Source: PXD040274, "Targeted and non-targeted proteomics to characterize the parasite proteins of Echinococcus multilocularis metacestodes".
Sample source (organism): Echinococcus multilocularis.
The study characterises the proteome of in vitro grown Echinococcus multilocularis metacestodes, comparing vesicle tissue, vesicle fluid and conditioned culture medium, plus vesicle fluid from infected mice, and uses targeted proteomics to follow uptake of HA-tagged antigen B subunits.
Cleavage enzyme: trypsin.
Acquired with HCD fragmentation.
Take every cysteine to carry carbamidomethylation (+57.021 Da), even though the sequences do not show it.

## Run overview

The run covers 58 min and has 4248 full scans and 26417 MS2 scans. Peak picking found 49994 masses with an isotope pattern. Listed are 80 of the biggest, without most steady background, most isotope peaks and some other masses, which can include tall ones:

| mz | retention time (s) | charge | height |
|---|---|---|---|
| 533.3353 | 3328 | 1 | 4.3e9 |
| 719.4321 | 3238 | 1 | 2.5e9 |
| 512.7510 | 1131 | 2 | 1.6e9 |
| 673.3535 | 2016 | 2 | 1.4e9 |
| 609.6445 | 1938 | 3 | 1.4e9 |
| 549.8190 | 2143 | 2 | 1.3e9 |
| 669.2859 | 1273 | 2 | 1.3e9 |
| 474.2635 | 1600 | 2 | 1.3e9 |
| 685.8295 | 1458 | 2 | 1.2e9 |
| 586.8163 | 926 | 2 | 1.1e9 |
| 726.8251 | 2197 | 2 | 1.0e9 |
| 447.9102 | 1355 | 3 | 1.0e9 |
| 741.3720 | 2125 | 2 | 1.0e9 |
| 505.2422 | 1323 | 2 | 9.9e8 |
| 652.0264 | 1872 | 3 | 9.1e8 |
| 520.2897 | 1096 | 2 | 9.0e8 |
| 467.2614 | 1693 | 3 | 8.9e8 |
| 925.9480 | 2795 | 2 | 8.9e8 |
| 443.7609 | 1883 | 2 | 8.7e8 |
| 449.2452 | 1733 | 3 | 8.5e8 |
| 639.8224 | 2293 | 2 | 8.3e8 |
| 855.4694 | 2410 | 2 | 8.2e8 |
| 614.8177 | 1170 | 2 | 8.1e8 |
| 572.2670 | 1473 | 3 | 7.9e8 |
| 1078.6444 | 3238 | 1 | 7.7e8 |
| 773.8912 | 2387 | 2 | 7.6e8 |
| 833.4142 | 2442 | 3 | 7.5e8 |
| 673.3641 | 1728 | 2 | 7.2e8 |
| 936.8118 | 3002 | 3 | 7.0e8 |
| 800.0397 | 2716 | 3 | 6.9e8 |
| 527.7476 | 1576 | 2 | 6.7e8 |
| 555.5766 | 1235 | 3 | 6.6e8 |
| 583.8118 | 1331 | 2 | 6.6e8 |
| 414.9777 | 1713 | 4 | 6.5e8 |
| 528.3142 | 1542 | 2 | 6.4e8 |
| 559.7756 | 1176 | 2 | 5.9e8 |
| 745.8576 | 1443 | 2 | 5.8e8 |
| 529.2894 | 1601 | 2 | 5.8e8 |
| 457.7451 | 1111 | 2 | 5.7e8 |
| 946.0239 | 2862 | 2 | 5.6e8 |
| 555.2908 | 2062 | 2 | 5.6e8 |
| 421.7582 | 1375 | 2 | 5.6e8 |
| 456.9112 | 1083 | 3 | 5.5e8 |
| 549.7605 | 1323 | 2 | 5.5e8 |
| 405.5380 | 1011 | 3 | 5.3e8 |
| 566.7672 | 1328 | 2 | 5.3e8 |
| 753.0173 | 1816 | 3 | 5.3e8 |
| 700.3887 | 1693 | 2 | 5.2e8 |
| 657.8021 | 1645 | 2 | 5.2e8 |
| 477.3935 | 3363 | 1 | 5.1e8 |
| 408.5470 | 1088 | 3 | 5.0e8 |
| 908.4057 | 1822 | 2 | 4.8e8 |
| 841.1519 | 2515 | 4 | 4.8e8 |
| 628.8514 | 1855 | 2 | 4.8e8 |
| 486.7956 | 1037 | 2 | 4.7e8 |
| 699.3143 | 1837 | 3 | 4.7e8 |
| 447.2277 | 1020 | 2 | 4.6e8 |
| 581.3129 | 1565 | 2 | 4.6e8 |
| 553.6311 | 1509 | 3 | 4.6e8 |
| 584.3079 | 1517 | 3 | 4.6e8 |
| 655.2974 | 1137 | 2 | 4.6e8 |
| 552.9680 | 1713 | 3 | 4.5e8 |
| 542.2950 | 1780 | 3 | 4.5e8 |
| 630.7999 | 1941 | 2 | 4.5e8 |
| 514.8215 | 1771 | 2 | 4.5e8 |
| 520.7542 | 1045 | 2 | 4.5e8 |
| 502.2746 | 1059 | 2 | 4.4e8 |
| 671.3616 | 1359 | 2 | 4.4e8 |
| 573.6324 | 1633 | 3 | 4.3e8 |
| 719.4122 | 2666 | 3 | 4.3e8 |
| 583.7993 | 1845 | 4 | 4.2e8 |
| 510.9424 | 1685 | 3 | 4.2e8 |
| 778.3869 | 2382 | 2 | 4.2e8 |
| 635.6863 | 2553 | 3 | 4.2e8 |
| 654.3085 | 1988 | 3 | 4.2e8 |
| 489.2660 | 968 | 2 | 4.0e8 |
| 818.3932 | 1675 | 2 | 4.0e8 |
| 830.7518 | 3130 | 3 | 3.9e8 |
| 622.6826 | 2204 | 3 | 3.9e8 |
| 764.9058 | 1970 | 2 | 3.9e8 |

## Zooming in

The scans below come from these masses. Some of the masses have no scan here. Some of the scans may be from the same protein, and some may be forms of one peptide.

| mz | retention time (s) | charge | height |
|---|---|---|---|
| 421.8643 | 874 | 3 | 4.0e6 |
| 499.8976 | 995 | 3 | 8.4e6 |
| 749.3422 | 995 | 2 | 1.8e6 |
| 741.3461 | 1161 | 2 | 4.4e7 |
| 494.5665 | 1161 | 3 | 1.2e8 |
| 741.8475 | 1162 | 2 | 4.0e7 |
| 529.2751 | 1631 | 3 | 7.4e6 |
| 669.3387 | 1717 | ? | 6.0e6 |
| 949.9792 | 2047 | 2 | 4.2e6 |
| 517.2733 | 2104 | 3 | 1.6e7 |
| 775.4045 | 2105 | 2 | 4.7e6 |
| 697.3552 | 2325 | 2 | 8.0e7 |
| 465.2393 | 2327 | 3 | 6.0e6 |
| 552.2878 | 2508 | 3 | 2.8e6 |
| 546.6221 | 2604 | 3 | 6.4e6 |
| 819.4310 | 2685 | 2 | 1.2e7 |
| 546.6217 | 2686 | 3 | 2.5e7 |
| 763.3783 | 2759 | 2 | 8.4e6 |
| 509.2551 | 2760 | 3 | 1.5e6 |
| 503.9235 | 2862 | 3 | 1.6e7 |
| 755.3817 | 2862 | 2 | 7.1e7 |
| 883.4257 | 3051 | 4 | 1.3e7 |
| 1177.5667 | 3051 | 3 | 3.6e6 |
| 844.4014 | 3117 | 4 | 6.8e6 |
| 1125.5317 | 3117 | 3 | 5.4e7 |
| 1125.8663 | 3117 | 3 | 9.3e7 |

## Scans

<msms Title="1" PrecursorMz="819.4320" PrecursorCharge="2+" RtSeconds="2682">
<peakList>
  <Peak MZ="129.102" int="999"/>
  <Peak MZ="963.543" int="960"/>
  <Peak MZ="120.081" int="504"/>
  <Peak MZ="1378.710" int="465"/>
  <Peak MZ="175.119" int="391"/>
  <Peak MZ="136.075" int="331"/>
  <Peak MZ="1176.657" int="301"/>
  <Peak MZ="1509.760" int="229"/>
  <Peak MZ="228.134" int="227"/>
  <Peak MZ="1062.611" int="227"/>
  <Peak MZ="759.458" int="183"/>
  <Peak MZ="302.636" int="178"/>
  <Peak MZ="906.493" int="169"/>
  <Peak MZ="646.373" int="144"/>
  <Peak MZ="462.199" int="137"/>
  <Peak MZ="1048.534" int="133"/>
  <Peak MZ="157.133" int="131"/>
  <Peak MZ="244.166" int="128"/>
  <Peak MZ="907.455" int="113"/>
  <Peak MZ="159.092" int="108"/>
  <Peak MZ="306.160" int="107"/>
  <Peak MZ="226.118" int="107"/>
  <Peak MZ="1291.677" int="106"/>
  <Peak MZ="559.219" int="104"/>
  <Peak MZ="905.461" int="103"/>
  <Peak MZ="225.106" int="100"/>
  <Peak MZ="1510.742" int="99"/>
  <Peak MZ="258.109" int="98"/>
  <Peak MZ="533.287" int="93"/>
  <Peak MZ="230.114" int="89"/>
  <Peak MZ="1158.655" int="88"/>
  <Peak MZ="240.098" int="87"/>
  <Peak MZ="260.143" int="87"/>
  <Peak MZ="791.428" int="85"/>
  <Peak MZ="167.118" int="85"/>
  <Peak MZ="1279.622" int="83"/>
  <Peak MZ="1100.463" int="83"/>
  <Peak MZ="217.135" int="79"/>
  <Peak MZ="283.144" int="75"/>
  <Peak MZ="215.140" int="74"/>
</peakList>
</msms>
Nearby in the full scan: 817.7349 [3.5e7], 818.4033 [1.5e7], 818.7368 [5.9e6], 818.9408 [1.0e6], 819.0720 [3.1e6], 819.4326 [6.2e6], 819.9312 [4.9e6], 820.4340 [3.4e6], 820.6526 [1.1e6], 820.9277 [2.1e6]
Ranking:
- KMSDNVGFLLNLMR (prob. 0.99)
Protein: Alpha-1,4 glucan phosphorylase (EmuJ_000501600, A0A068Y3L6)
Peak identities: y8 (963.543), imm. F (120.081), y12 (1378.710), y1 (175.119), y10 (1176.657), y13 (1509.760), internal LN (228.134), y9 (1062.611), y6 (759.458), y5 (646.373), b4 (462.199), y2 (306.160), y11 (1291.677), b5-17 (559.219), y4 (533.287), b2 (260.143)

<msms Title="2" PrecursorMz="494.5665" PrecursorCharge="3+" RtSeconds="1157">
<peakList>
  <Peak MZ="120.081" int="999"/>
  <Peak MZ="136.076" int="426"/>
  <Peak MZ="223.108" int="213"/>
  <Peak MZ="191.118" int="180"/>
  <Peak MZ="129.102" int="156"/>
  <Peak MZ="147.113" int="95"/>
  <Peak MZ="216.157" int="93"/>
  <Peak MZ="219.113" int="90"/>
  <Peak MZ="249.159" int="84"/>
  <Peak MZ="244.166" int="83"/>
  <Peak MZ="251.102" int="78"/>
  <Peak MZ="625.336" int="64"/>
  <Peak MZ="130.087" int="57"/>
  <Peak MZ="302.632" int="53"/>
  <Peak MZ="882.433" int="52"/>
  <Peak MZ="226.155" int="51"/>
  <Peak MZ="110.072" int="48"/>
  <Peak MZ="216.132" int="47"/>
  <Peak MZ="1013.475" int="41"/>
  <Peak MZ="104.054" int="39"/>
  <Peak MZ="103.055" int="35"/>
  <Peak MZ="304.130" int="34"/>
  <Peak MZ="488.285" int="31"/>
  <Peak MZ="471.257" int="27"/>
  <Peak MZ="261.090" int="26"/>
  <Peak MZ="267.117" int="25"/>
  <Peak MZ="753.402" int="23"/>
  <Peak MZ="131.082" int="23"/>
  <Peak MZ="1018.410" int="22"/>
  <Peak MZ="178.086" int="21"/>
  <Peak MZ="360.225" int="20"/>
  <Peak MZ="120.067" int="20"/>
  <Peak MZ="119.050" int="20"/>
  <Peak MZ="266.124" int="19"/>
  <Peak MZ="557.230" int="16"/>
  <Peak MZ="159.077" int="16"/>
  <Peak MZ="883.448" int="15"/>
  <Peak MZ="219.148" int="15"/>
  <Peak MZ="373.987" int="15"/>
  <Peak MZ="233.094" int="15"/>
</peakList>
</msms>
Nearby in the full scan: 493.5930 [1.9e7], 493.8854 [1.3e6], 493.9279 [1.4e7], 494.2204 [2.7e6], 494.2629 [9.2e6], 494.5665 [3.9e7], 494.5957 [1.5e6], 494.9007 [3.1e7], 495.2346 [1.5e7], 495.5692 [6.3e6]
Ranking:
- FASYMEQHQNVK (prob. 0.99)
Protein: Alpha-1,4 glucan phosphorylase (EmuJ_000501600, A0A068Y3L6)
Peak identities: imm. F (120.081), imm. Y (136.076), internal SY-28 (223.108), a2 (191.118), y1-18 (129.102), y1 (147.113), b2 (219.113), internal SY (251.102), y5 (625.336), y1-17 (130.087), y7 (882.433), imm. H (110.072), y8 (1013.475), imm. M (104.054), y4 (488.285), y4-17 (471.257), internal ME (261.090), y6 (753.402), internal AS-28 (131.082), y3 (360.225), internal QH (266.124), internal AS (159.077), internal ME-28 (233.094)

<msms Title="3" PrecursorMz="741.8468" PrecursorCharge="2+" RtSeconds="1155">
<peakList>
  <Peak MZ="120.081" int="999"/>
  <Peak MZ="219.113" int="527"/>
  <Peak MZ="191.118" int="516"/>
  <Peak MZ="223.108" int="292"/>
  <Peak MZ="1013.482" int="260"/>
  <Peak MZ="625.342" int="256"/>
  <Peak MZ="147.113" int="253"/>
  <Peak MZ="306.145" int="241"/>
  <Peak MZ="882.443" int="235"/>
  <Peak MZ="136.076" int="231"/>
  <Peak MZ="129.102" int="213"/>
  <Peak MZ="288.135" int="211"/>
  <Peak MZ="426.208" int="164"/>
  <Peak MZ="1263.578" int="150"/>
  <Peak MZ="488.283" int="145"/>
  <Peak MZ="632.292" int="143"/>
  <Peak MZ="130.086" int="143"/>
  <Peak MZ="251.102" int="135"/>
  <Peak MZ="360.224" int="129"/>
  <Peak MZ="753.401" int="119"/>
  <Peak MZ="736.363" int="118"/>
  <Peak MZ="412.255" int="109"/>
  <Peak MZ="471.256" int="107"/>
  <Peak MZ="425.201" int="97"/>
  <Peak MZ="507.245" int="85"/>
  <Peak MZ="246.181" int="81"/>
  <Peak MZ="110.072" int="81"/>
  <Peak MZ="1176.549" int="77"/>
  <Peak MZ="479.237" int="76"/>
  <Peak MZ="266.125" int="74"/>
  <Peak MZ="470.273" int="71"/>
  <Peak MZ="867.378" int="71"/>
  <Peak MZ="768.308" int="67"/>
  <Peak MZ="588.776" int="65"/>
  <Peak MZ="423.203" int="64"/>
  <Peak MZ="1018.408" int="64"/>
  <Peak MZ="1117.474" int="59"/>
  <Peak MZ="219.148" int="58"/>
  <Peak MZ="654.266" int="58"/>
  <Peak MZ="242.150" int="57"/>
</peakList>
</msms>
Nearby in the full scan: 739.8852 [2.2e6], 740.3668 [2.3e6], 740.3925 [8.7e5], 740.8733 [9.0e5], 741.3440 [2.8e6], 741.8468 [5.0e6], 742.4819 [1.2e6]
Ranking:
- FASYMEQHQNVK at M+1 (prob. 0.99)
Protein: Alpha-1,4 glucan phosphorylase (EmuJ_000501600, A0A068Y3L6)
Peak identities: imm. F (120.081), b2 (219.113), a2 (191.118), internal SY-28 (223.108), y8 (1013.482), y5 (625.342), y1 (147.113), b3 (306.145), y7 (882.443), imm. Y (136.076), y1-18 (129.102), b3-18 (288.135), y10 (1263.578), y4 (488.283), y10(2+) (632.292), y1-17 (130.086), internal SY (251.102), y3 (360.224), y6 (753.401), y4-17 (471.256), y8(2+) (507.245), y2 (246.181), imm. H (110.072), y9 (1176.549), internal HQNV (479.237), internal QH (266.125), y4-18 (470.273), y9(2+) (588.776)

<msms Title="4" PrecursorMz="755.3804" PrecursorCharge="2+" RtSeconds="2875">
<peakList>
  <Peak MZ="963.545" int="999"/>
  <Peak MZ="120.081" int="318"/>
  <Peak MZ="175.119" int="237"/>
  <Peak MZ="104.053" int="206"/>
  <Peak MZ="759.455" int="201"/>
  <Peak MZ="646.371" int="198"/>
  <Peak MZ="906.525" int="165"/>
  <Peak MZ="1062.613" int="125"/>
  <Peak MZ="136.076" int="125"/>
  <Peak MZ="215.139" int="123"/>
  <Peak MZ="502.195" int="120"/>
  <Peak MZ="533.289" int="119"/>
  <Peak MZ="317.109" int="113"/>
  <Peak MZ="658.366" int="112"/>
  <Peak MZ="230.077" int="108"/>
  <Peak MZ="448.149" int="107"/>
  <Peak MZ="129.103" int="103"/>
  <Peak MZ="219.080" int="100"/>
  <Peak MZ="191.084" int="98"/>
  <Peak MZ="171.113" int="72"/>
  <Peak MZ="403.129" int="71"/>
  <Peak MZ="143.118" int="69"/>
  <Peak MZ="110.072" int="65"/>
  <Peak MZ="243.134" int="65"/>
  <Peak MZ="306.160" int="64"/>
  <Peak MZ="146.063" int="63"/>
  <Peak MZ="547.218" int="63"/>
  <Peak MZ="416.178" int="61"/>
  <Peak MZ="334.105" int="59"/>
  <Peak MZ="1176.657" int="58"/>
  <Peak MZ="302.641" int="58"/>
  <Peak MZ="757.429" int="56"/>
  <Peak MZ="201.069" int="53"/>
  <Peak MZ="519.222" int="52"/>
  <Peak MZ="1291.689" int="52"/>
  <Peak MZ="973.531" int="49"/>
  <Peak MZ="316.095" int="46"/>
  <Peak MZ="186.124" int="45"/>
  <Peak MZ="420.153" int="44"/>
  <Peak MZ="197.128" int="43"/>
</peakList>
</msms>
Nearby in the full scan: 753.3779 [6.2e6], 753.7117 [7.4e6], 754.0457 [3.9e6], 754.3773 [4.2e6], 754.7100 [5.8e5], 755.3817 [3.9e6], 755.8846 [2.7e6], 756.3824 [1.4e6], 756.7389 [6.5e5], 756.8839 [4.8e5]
Relative to scan 1, this peptide measures about 128.10 Da lighter. The peaks in common include that scan's y2, y4, y5, y6, y8, y9, y10 and y11. Moved by the same mass: scan 1's b4 to 334.105 (b3 here).
Ranking:
- MSDNVGFLLNLMR (prob. 0.99)
Protein: Alpha-1,4 glucan phosphorylase (EmuJ_000501600, A0A068Y3L6)
Peak identities: y8 (963.545), imm. F (120.081), y1 (175.119), imm. M (104.053), y6 (759.455), y5 (646.371), y7 (906.525), y9 (1062.613), y4 (533.289), internal SDN (317.109), internal DN (230.077), b4 (448.149), b2 (219.080), a2 (191.084), y2 (306.160), b5 (547.218), internal SDNV (416.178), b3 (334.105), y10 (1176.657), b2-18 (201.069), a5 (519.222), y11 (1291.689), b3-18 (316.095), a4 (420.153)

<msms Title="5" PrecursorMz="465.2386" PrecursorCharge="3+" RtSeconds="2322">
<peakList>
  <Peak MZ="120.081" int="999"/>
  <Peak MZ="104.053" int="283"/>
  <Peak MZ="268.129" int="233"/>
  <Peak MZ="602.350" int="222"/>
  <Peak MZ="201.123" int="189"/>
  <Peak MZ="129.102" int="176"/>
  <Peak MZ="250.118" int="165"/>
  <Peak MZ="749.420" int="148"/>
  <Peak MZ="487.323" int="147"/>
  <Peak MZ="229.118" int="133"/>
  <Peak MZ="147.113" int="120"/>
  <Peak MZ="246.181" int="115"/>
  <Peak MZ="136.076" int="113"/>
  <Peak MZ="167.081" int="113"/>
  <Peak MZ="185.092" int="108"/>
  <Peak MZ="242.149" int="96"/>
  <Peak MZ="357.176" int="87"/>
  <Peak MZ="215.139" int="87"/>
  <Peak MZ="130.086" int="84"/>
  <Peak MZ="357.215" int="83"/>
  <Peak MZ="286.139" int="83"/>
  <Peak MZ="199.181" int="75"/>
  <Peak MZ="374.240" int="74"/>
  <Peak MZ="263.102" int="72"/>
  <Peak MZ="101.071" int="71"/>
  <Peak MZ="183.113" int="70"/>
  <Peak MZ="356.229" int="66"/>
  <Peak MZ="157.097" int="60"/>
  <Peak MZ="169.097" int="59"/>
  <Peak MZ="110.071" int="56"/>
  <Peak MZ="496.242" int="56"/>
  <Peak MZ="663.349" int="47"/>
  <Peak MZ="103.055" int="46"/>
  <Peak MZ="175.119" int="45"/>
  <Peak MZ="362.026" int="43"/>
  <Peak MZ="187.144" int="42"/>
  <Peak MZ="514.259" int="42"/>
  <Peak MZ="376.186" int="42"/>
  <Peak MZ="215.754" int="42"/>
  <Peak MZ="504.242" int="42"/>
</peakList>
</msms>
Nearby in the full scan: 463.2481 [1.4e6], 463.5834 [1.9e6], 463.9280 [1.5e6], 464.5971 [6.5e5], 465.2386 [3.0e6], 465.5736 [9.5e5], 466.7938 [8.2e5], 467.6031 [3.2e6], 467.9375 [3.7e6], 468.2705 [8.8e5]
Ranking:
- IDPSTMFDIQVK (prob. 0.99)
Protein: Alpha-1,4 glucan phosphorylase (EmuJ_000501600, A0A068Y3L6)
Peak identities: imm. F (120.081), imm. M (104.053), internal PST-18 (268.129), y5 (602.350), a2 (201.123), y1-18 (129.102), y6 (749.420), y4 (487.323), b2 (229.118), y1 (147.113), y2 (246.181), internal PS-18 (167.081), internal PS (185.092), internal IQ (242.149), internal DIQ (357.176), y1-17 (130.086), y3-17 (357.215), internal PST (286.139), y3 (374.240), internal FD (263.102), imm. Q (101.071), y3-18 (356.229), internal PS-28 (157.097), b5-18 (496.242), internal FDI (376.186), internal FDIQ (504.242)

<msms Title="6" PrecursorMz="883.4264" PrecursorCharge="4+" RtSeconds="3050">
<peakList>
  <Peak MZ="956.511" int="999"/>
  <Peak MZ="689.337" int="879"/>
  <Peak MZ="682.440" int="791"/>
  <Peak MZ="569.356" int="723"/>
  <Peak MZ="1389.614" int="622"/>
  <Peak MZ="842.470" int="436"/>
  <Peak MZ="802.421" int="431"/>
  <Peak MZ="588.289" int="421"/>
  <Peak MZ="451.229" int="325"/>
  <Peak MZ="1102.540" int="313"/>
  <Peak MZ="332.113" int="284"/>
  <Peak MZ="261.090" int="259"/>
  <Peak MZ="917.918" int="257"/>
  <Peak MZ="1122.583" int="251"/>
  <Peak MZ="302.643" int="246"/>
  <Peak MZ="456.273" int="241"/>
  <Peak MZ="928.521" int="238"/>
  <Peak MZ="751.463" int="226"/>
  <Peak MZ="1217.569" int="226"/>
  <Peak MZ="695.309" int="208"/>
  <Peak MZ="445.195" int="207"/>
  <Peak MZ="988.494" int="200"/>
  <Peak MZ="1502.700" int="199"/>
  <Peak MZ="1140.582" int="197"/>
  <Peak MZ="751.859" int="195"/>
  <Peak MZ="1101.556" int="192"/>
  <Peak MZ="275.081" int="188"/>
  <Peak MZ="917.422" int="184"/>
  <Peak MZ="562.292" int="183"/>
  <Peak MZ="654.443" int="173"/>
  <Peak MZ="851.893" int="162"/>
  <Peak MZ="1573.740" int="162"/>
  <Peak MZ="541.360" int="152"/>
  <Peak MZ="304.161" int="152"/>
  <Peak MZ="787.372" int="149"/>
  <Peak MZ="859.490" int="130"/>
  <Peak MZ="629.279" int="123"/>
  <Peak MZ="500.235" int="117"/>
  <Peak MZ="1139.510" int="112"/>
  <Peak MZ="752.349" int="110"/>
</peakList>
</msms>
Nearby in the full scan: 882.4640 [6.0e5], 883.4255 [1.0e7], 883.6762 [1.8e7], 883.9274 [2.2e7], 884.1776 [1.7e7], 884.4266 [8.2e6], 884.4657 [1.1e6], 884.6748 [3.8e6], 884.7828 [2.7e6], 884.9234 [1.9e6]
Ranking:
- RWLLLCNPSLSDEIMEALGDDNWITHFER (prob. 0.99)
Protein: Alpha-1,4 glucan phosphorylase (EmuJ_000501600, A0A068Y3L6)
Peak identities: b7 (956.511), y5 (689.337), b5 (682.440), b4 (569.356), y11 (1389.614), b6 (842.470), y6 (802.421), y4 (588.289), y3 (451.229), y8 (1102.540), internal ME (261.090), y15(2+) 13C (917.918), b9-18 (1122.583), b3 (456.273), a7 (928.521), y9 (1217.569), y11(2+) (695.309), internal LSDE (445.195), y7 (988.494), y12 (1502.700), y12(2+) (751.859), internal CN (275.081), y15(2+) (917.422), b9-17(2+) (562.292), a5 (654.443), y14(2+) (851.893), y13 (1573.740), a4 (541.360), y2 (304.161), y13(2+) (787.372), internal PSLSDE (629.279), internal PSLSD (500.235), y19(2+) (1139.510)

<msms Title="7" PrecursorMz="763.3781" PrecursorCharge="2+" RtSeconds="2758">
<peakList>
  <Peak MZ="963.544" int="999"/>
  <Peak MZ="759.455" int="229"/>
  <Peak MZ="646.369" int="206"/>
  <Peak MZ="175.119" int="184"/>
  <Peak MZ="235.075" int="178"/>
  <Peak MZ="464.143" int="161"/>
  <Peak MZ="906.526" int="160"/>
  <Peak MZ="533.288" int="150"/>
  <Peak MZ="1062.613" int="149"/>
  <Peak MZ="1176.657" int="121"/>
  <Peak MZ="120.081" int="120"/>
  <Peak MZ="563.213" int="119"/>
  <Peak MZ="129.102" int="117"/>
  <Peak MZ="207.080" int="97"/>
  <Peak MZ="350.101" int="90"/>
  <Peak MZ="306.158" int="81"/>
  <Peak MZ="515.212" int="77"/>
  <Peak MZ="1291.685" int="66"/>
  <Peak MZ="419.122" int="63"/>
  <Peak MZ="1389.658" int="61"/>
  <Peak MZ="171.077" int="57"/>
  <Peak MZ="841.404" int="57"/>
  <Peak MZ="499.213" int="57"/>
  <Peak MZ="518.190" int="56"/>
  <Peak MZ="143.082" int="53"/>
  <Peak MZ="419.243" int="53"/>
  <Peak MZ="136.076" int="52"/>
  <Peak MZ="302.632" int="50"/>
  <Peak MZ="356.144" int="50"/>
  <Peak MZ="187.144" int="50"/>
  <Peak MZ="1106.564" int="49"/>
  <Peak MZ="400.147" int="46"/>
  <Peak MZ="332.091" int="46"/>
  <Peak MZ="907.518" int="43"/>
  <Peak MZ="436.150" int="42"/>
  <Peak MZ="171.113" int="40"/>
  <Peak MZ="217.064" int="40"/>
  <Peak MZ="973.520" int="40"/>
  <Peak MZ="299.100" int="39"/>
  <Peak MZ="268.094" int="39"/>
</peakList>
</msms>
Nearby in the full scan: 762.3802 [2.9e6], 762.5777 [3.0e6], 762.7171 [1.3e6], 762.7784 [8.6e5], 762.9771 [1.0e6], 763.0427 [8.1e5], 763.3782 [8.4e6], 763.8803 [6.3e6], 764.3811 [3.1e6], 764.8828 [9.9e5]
Against scan 4, this peptide measures about 16.00 Da heavier. The peaks in common include scan 4's y4, y5, y6, y7, y8, y9, y10 and y11. Moved by the same mass: scan 4's b2 to 235.075, b3 to 350.101, b4 to 464.143, b5 to 563.213.
Ranking:
- M[Oxidation]SDNVGFLLNLMR (prob. 0.99)
Protein: Alpha-1,4 glucan phosphorylase (EmuJ_000501600, A0A068Y3L6)
Peak identities: y8 (963.544), y6 (759.455), y5 (646.369), y1 (175.119), b2 (235.075), b4 (464.143), y7 (906.526), y4 (533.288), y9 (1062.613), y10 (1176.657), imm. F (120.081), b5 (563.213), a2 (207.080), b3 (350.101), y2 (306.158), y11 (1291.685), b2-64 (171.077), b5-64 (499.213), y3 (419.243), b4-64 (400.147), b3-18 (332.091), a4 (436.150), b2-18 (217.064)

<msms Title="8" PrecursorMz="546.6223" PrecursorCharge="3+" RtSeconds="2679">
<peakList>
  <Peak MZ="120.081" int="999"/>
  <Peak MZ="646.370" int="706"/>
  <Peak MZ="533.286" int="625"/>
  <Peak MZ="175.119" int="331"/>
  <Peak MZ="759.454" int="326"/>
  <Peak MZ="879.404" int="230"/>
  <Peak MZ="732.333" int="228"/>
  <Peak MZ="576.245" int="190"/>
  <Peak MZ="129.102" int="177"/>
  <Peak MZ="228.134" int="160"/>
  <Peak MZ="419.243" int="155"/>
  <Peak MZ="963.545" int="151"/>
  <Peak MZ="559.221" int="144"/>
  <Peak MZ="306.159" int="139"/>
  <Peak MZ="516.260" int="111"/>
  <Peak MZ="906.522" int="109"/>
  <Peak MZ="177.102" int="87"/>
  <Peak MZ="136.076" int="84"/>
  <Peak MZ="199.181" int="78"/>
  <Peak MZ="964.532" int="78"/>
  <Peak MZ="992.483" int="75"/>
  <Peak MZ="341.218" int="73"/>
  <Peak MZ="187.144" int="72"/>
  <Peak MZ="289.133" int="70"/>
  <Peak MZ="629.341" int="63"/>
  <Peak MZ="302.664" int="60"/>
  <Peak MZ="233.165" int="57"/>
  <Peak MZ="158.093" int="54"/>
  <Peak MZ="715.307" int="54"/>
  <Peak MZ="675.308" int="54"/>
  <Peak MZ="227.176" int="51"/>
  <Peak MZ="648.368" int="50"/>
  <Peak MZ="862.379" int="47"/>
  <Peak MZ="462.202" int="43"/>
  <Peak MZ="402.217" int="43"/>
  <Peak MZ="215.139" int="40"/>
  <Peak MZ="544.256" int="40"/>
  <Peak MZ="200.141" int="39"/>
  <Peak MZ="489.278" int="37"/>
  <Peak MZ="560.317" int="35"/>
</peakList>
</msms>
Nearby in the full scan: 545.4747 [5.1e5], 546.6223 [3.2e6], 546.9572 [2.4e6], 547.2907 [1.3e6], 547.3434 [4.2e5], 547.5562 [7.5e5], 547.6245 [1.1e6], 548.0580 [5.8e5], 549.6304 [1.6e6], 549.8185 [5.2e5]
The same neutral mass as scan 1, in a different charge state and at about the same time. Shared peaks include scan 1's b4, y1, y2, y4, y5, y6 and y8.
Ranking:
- KMSDNVGFLLNLMR (prob. 0.99)
Protein: Alpha-1,4 glucan phosphorylase (EmuJ_000501600, A0A068Y3L6)
Peak identities: imm. F (120.081), y5 (646.370), y4 (533.286), y1 (175.119), y6 (759.454), b8 (879.404), b7 (732.333), b5 (576.245), internal LN (228.134), y3 (419.243), y8 (963.545), b5-17 (559.221), y2 (306.159), y4-17 (516.260), y7 (906.522), internal LL-28 (199.181), b9 (992.483), internal LLN (341.218), y2-17 (289.133), y5-17 (629.341), y1-17 (158.093), b7-17 (715.307), b6 (675.308), internal LL (227.176), b8-17 (862.379), b4 (462.202), y3-17 (402.217), internal LN-28 (200.141)

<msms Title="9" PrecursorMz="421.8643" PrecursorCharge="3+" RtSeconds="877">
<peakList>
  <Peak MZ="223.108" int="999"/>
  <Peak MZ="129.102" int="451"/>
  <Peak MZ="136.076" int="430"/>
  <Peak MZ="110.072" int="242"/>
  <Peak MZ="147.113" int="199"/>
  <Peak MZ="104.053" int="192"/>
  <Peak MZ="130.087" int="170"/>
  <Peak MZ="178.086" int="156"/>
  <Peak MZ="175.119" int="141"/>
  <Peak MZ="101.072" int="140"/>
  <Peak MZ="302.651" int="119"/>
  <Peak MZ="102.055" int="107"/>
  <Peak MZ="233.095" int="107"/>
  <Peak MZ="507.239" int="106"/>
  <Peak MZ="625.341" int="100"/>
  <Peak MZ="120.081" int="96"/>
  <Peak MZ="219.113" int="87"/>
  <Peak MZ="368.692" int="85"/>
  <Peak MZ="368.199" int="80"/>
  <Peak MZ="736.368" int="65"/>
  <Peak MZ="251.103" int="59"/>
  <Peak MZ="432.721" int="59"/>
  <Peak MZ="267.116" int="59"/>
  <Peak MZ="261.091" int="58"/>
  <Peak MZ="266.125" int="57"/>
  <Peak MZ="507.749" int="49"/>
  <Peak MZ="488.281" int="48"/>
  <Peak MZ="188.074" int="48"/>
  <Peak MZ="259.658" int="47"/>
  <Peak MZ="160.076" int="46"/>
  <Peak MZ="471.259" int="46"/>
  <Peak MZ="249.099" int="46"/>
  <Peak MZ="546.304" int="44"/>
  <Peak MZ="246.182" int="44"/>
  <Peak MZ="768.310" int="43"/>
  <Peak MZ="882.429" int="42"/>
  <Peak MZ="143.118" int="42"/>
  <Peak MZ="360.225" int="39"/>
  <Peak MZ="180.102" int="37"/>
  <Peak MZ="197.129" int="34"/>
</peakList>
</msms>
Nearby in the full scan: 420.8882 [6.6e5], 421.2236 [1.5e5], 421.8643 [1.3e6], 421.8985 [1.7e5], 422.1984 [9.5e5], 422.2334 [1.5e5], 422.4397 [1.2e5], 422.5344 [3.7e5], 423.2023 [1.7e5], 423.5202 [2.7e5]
Compared with scan 2, the neutral mass is about 218.11 Da lighter. The peaks in common include scan 2's y1, y3, y4 and y5.
Ranking:
- SYMEQHQNVK (prob. 0.99)
Protein: Alpha-1,4 glucan phosphorylase (EmuJ_000501600, A0A068Y3L6)
Peak identities: a2 (223.108), y1-18 (129.102), imm. Y (136.076), imm. H (110.072), y1 (147.113), imm. M (104.053), y1-17 (130.087), imm. Q (101.072), imm. E (102.055), b2-18 (233.095), y8(2+) (507.239), y5 (625.341), y6-17(2+) (368.692), y6-17 (736.368), b2 (251.103), y7-18(2+) (432.721), internal ME (261.091), internal QH (266.125), y4 (488.281), y4-17 (471.259), y2 (246.182), y3 (360.225)

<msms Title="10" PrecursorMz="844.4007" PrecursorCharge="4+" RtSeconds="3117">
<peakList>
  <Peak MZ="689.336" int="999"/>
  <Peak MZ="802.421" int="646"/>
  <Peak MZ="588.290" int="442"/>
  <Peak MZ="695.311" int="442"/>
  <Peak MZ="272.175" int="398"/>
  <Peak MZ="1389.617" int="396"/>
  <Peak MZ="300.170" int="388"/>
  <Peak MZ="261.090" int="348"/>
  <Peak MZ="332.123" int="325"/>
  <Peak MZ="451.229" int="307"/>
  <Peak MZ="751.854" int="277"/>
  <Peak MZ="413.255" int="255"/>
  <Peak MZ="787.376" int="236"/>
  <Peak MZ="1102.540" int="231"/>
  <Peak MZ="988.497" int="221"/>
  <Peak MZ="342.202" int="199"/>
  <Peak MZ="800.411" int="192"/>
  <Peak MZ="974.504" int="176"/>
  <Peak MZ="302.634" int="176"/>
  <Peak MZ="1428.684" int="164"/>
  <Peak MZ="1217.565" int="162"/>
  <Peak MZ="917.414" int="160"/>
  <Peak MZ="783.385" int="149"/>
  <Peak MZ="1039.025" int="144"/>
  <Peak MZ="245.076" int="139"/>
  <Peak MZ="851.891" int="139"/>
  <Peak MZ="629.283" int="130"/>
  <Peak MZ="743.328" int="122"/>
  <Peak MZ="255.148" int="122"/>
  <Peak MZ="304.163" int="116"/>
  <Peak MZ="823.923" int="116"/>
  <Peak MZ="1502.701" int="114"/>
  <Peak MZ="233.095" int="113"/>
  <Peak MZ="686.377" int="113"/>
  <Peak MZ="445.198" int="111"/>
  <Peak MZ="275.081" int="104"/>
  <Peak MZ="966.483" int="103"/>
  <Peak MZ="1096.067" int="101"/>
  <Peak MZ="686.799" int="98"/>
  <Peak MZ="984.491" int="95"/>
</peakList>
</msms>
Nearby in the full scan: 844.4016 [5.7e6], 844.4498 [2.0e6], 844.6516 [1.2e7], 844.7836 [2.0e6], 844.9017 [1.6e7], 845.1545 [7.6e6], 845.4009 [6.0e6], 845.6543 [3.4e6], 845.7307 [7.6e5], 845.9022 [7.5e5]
Against scan 6, this peptide measures about 156.10 Da lighter. Shared peaks include that scan's y9, y11, y11(2+), y12, y12(2+), y13(2+), y14(2+) and y15(2+). Shifted by that mass: that scan's b3 to 300.170 (b2 here), b4 to 413.255 (b3 here), b7 to 800.411 (b6 here).
Ranking:
- WLLLCNPSLSDEIMEALGDDNWITHFER (prob. 0.99)
Protein: Alpha-1,4 glucan phosphorylase (EmuJ_000501600, A0A068Y3L6)
Peak identities: y5 (689.336), y6 (802.421), y4 (588.290), y11(2+) (695.311), a2 (272.175), y11 (1389.617), b2 (300.170), internal ME (261.090), y3 (451.229), y12(2+) (751.854), b3 (413.255), y13(2+) (787.376), y8 (1102.540), y7 (988.497), b6 (800.411), b12 (1428.684), y9 (1217.565), y15(2+) (917.414), b6-17 (783.385), internal DE (245.076), y14(2+) (851.891), y2 (304.163), y12 (1502.701), internal ME-28 (233.095), internal CN (275.081), b8-18 (966.483), y11-17(2+) (686.799), b8 (984.491)

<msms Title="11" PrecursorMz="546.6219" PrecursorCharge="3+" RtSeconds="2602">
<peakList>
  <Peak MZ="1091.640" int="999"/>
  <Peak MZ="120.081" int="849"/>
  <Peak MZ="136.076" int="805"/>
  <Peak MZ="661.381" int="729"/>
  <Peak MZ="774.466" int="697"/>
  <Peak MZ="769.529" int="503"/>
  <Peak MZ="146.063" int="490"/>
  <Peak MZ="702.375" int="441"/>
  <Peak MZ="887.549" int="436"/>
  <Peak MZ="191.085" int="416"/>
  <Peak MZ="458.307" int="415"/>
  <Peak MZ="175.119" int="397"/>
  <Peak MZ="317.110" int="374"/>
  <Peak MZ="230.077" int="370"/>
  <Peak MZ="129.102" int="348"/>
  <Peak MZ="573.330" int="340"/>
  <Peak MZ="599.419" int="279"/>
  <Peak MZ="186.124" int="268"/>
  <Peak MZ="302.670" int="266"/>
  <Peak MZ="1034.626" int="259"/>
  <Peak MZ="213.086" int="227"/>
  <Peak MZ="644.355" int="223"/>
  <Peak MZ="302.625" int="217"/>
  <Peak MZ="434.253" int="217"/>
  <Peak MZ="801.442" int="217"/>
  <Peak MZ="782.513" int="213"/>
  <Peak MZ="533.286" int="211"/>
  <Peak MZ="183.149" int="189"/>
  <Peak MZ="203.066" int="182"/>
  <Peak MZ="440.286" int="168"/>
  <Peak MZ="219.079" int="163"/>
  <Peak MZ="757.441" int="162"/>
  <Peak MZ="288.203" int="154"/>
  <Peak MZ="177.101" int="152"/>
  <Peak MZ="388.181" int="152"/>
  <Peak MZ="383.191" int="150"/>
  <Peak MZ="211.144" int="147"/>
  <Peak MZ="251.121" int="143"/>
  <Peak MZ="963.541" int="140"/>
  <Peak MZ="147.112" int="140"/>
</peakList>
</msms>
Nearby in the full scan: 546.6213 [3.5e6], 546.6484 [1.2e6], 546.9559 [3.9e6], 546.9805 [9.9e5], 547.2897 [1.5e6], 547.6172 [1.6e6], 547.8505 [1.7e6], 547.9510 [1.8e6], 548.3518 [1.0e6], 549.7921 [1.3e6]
Ranking: none found

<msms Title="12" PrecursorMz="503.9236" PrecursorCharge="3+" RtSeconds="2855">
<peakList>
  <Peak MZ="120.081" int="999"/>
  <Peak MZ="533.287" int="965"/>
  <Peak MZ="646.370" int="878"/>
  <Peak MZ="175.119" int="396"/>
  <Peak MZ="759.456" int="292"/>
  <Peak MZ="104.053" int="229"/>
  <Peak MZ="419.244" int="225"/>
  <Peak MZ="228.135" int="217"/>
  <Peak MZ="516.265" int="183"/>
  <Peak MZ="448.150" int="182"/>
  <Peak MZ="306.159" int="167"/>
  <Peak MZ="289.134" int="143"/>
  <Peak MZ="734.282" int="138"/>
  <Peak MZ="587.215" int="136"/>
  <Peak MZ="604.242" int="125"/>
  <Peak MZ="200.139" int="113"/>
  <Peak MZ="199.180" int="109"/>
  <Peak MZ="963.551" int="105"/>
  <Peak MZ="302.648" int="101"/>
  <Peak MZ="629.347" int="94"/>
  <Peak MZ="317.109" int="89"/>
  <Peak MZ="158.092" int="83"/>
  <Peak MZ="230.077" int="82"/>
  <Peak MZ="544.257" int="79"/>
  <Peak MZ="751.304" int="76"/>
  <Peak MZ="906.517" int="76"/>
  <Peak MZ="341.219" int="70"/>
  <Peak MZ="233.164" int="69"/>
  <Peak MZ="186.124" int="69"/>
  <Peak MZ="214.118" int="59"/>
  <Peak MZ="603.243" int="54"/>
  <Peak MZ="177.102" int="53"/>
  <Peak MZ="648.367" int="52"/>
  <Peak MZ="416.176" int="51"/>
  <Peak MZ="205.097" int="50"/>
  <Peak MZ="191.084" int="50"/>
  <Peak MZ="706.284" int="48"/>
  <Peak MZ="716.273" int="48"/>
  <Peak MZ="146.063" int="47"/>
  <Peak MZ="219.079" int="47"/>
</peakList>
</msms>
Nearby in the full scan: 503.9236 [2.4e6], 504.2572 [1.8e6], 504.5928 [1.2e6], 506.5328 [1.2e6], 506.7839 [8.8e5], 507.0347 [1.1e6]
Same neutral mass as scan 4, in a different charge state and at about the same time. Shared peaks include scan 4's b4, y1, y2, y4, y5, y6, y7 and y8.
Ranking:
- MSDNVGFLLNLMR (prob. 0.99)
Protein: Alpha-1,4 glucan phosphorylase (EmuJ_000501600, A0A068Y3L6)
Peak identities: imm. F (120.081), y4 (533.287), y5 (646.370), y1 (175.119), y6 (759.456), imm. M (104.053), y3 (419.244), internal LN (228.135), y4-17 (516.265), b4 (448.150), y2 (306.159), y2-17 (289.134), b7-17 (734.282), b6-17 (587.215), b6 (604.242), internal LN-28 (200.139), y8 (963.551), y5-17 (629.347), internal SDN (317.109), y1-17 (158.092), internal DN (230.077), b7 (751.304), y7 (906.517), internal LLN (341.219), internal NV-28 (186.124), internal NV (214.118), internal GF-28 (177.102), internal SDNV (416.176), internal GF (205.097), a2 (191.084), b2 (219.079)

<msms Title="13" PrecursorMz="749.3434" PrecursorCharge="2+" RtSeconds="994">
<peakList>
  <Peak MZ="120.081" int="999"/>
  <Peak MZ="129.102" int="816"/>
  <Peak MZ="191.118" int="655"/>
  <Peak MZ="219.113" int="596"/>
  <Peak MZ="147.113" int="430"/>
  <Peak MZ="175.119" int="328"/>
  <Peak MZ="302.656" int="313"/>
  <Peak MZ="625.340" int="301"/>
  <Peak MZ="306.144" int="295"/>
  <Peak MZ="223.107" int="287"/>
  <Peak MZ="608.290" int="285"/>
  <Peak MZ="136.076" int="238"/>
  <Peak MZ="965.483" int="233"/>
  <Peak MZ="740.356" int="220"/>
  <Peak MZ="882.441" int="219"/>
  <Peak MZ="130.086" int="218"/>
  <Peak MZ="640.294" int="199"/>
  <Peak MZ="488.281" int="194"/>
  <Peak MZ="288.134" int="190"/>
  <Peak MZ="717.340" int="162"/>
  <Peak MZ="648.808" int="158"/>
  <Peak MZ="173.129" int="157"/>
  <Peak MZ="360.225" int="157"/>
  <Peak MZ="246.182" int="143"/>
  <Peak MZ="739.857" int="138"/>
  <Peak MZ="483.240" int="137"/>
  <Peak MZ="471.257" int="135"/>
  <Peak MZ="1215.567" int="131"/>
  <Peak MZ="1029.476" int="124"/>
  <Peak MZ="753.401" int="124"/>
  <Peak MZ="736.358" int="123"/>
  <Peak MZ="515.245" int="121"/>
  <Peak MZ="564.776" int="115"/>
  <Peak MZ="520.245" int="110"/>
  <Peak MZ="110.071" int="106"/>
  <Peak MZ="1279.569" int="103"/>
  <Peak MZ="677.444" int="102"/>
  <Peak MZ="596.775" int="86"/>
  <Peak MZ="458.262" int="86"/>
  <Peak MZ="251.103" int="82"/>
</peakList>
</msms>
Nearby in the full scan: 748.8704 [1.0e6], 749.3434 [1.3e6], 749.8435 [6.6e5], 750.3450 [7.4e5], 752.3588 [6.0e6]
Relative to scan 2, the neutral mass is about 15.99 Da heavier. The peaks in common include scan 2's b2, y1, y3, y4, y5, y6 and y7. Shifted by that mass: that scan's y8 to 1029.476.
Ranking:
- FASYM[Oxidation]EQHQNVK (prob. 0.99)
Protein: Alpha-1,4 glucan phosphorylase (EmuJ_000501600, A0A068Y3L6)
Peak identities: imm. F (120.081), y1-18 (129.102), a2 (191.118), b2 (219.113), y1 (147.113), y5 (625.340), b3 (306.144), internal SY-28 (223.107), y10-64(2+) (608.290), imm. Y (136.076), y8-64 (965.483), y7 (882.441), y1-17 (130.086), y10(2+) (640.294), y4 (488.281), b3-18 (288.134), precursor-64(2+) (717.340), y3 (360.225), y2 (246.182), y8-64(2+) (483.240), y4-17 (471.257), y10-64 (1215.567), y8 (1029.476), y6 (753.401), y8(2+) (515.245), y9-64(2+) (564.776), imm. H (110.071), y10 (1279.569), y9(2+) (596.775), internal SY (251.103)

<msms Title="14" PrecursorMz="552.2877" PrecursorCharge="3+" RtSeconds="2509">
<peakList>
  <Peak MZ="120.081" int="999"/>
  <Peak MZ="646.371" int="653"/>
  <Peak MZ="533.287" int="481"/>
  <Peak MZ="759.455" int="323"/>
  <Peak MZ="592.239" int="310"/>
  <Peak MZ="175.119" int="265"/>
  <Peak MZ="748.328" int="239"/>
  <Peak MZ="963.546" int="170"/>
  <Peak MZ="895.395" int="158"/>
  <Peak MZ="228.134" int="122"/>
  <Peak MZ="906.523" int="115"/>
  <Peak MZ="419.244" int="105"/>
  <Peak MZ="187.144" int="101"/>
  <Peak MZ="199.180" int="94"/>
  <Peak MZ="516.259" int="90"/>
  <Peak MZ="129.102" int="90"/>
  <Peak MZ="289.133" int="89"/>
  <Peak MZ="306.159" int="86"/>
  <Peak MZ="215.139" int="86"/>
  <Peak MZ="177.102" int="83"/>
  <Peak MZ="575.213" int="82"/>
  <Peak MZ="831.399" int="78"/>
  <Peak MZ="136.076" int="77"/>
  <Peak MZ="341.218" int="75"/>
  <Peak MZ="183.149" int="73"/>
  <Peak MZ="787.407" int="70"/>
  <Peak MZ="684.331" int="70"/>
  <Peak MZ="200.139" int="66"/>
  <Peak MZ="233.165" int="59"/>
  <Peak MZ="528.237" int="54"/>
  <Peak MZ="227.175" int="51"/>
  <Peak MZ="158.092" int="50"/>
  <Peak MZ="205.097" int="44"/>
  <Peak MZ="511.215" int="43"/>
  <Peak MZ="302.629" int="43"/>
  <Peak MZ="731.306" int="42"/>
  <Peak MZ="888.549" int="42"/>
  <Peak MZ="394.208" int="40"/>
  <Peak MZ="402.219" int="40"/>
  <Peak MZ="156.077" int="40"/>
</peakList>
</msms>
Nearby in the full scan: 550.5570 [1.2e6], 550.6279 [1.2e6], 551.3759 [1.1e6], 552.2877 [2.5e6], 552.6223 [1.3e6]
Ranking:
- KM[Oxidation]SDNVGFLLNLMR at M+1 (prob. 0.99)
Protein: Alpha-1,4 glucan phosphorylase (EmuJ_000501600, A0A068Y3L6)
Peak identities: imm. F (120.081), y5 (646.371), y4 (533.287), y6 (759.455), b5 (592.239), y1 (175.119), b7 (748.328), y8 (963.546), b8 (895.395), internal LN (228.134), y7 (906.523), y3 (419.244), internal LL-28 (199.180), y4-17 (516.259), y2-17 (289.133), y2 (306.159), internal GF-28 (177.102), b5-17 (575.213), b8-64 (831.399), internal LLN (341.218), b7-64 (684.331), internal LN-28 (200.139), internal LL (227.175), y1-17 (158.092), internal GF (205.097), b7-17 (731.306), y3-17 (402.219)

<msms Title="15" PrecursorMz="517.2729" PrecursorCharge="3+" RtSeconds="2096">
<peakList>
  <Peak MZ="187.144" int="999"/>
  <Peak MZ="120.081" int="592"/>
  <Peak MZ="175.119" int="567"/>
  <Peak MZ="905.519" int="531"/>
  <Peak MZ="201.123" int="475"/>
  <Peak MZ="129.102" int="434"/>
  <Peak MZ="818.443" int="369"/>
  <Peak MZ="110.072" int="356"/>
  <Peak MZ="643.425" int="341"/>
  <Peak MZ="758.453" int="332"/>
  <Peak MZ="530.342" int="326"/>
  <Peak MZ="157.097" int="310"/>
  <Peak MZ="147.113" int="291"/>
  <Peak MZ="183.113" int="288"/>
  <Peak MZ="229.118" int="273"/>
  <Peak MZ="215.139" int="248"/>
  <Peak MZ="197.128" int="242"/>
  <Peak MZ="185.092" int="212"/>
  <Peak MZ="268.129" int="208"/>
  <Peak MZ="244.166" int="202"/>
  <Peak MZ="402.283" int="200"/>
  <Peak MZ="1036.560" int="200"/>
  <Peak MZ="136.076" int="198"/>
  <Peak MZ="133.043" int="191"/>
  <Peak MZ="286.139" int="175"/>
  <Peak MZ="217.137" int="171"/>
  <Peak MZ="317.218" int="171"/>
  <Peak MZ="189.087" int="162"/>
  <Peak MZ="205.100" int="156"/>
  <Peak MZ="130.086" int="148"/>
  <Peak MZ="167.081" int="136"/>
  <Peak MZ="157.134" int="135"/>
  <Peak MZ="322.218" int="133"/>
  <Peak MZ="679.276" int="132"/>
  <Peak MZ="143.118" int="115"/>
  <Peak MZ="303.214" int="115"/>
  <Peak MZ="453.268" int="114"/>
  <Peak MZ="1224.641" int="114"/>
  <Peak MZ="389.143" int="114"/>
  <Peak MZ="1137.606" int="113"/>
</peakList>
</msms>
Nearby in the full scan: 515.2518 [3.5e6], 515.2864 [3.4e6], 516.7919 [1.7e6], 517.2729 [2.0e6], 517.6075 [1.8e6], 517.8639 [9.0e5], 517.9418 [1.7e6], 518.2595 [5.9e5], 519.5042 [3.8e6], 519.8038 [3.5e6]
Relative to scan 5, the neutral mass is about 156.10 Da heavier. Shared peaks include scan 5's b2. Shifted by that mass: scan 5's y1 to 303.214 (y2 here), y2 to 402.283 (y3 here), y3 to 530.342 (y4 here), y4 to 643.425 (y5 here), y5 to 758.453 (y6 here).
Ranking:
- IDPSTMFDIQVKR (prob. 0.99)
Protein: Alpha-1,4 glucan phosphorylase (EmuJ_000501600, A0A068Y3L6)
Peak identities: imm. F (120.081), y1 (175.119), y7 (905.519), a2 (201.123), y5 (643.425), y6 (758.453), y4 (530.342), internal PS-28 (157.097), b2 (229.118), internal PS (185.092), internal PST-18 (268.129), y3 (402.283), y8 (1036.560), internal PST (286.139), internal ST (189.087), internal PS-18 (167.081), y5(2+) (322.218), internal PSTMFD (679.276), y2 (303.214), y7(2+) (453.268), y10 (1224.641), y9 (1137.606)

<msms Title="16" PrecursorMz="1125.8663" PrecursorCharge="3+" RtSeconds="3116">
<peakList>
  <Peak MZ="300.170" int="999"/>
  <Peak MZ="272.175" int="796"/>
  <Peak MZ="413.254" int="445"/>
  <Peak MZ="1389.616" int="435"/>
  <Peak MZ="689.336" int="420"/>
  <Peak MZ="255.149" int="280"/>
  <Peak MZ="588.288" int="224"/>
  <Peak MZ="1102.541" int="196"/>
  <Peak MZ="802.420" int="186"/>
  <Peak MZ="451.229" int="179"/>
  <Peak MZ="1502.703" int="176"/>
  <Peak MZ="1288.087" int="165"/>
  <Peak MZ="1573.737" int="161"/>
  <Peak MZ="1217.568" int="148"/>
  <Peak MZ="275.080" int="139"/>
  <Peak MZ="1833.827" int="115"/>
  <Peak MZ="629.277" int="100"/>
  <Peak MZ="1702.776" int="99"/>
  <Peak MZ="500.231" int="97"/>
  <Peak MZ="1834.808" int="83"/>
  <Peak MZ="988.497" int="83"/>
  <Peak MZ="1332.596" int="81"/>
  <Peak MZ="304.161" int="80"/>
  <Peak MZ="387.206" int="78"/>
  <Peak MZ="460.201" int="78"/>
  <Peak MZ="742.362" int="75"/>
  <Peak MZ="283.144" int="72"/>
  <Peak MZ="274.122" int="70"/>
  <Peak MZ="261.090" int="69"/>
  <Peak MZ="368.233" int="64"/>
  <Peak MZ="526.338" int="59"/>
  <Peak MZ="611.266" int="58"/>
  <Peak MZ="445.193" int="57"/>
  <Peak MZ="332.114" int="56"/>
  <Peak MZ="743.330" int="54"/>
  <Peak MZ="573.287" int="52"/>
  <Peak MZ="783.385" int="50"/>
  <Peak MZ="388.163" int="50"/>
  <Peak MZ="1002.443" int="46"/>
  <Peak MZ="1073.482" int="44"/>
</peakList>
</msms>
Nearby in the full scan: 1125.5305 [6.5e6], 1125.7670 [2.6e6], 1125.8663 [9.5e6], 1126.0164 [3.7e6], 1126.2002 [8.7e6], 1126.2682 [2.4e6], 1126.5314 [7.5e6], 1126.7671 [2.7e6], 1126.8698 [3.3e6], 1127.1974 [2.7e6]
Ranking:
- WLLLCNPSLSDEIMEALGDDNWITHFER at M+1 (prob. 0.98)
Protein: Alpha-1,4 glucan phosphorylase (EmuJ_000501600, A0A068Y3L6)
Peak identities: b2 (300.170), a2 (272.175), b3 (413.254), y11 (1389.616), y5 (689.336), y4 (588.288), y8 (1102.541), y6 (802.420), y3 (451.229), y12 (1502.703), y22(2+) (1288.087), y13 (1573.737), y9 (1217.568), internal CN (275.080), y15 (1833.827), internal PSLSDE (629.277), y14 (1702.776), internal PSLSD (500.231), y7 (988.497), y10 (1332.596), y2 (304.161), internal LLC (387.206), internal LC (274.122), internal ME (261.090), b4 (526.338), internal LSDE (445.193), b6-17 (783.385), internal LCN (388.163)

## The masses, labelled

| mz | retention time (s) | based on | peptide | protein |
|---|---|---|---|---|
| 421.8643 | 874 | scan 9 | SYMEQHQNVK | Alpha-1,4 glucan phosphorylase (A0A068Y3L6) |
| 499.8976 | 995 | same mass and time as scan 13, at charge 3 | FASYM[Oxidation]EQHQNVK | Alpha-1,4 glucan phosphorylase (A0A068Y3L6) |
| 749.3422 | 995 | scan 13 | FASYM[Oxidation]EQHQNVK | Alpha-1,4 glucan phosphorylase (A0A068Y3L6) |
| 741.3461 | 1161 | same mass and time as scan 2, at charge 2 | FASYMEQHQNVK | Alpha-1,4 glucan phosphorylase (A0A068Y3L6) |
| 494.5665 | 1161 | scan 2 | FASYMEQHQNVK | Alpha-1,4 glucan phosphorylase (A0A068Y3L6) |
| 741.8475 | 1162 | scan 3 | FASYMEQHQNVK at M+1 | Alpha-1,4 glucan phosphorylase (A0A068Y3L6) |
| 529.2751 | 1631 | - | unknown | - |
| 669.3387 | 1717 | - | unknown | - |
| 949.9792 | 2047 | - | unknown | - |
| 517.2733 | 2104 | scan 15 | IDPSTMFDIQVKR | Alpha-1,4 glucan phosphorylase (A0A068Y3L6) |
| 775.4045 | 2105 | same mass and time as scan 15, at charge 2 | IDPSTMFDIQVKR | Alpha-1,4 glucan phosphorylase (A0A068Y3L6) |
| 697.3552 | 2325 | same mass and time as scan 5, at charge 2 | IDPSTMFDIQVK | Alpha-1,4 glucan phosphorylase (A0A068Y3L6) |
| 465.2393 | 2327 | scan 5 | IDPSTMFDIQVK | Alpha-1,4 glucan phosphorylase (A0A068Y3L6) |
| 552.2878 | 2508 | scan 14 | KM[Oxidation]SDNVGFLLNLMR at M+1 | Alpha-1,4 glucan phosphorylase (A0A068Y3L6) |
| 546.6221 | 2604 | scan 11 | unknown | - |
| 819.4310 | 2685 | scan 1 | KMSDNVGFLLNLMR | Alpha-1,4 glucan phosphorylase (A0A068Y3L6) |
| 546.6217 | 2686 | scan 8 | KMSDNVGFLLNLMR | Alpha-1,4 glucan phosphorylase (A0A068Y3L6) |
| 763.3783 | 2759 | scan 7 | M[Oxidation]SDNVGFLLNLMR | Alpha-1,4 glucan phosphorylase (A0A068Y3L6) |
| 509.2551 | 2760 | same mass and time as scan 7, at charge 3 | M[Oxidation]SDNVGFLLNLMR | Alpha-1,4 glucan phosphorylase (A0A068Y3L6) |
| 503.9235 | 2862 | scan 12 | MSDNVGFLLNLMR | Alpha-1,4 glucan phosphorylase (A0A068Y3L6) |
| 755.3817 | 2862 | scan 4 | MSDNVGFLLNLMR | Alpha-1,4 glucan phosphorylase (A0A068Y3L6) |
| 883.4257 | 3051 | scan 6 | RWLLLCNPSLSDEIMEALGDDNWITHFER | Alpha-1,4 glucan phosphorylase (A0A068Y3L6) |
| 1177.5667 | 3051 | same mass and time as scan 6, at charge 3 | RWLLLCNPSLSDEIMEALGDDNWITHFER | Alpha-1,4 glucan phosphorylase (A0A068Y3L6) |
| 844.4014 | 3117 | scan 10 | WLLLCNPSLSDEIMEALGDDNWITHFER | Alpha-1,4 glucan phosphorylase (A0A068Y3L6) |
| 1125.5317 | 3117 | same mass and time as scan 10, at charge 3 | WLLLCNPSLSDEIMEALGDDNWITHFER | Alpha-1,4 glucan phosphorylase (A0A068Y3L6) |
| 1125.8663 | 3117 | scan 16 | WLLLCNPSLSDEIMEALGDDNWITHFER at M+1 | Alpha-1,4 glucan phosphorylase (A0A068Y3L6) |

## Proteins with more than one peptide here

- Scans 1, 2, 3, 4, 5, 6, 7, 8, 9, 10, 12, 13, 14, 15 and 16: 8 peptides of Alpha-1,4 glucan phosphorylase (EmuJ_000501600, A0A068Y3L6). These scans cover residues 487-515, 521-534 and 543-567 of its 852 residues.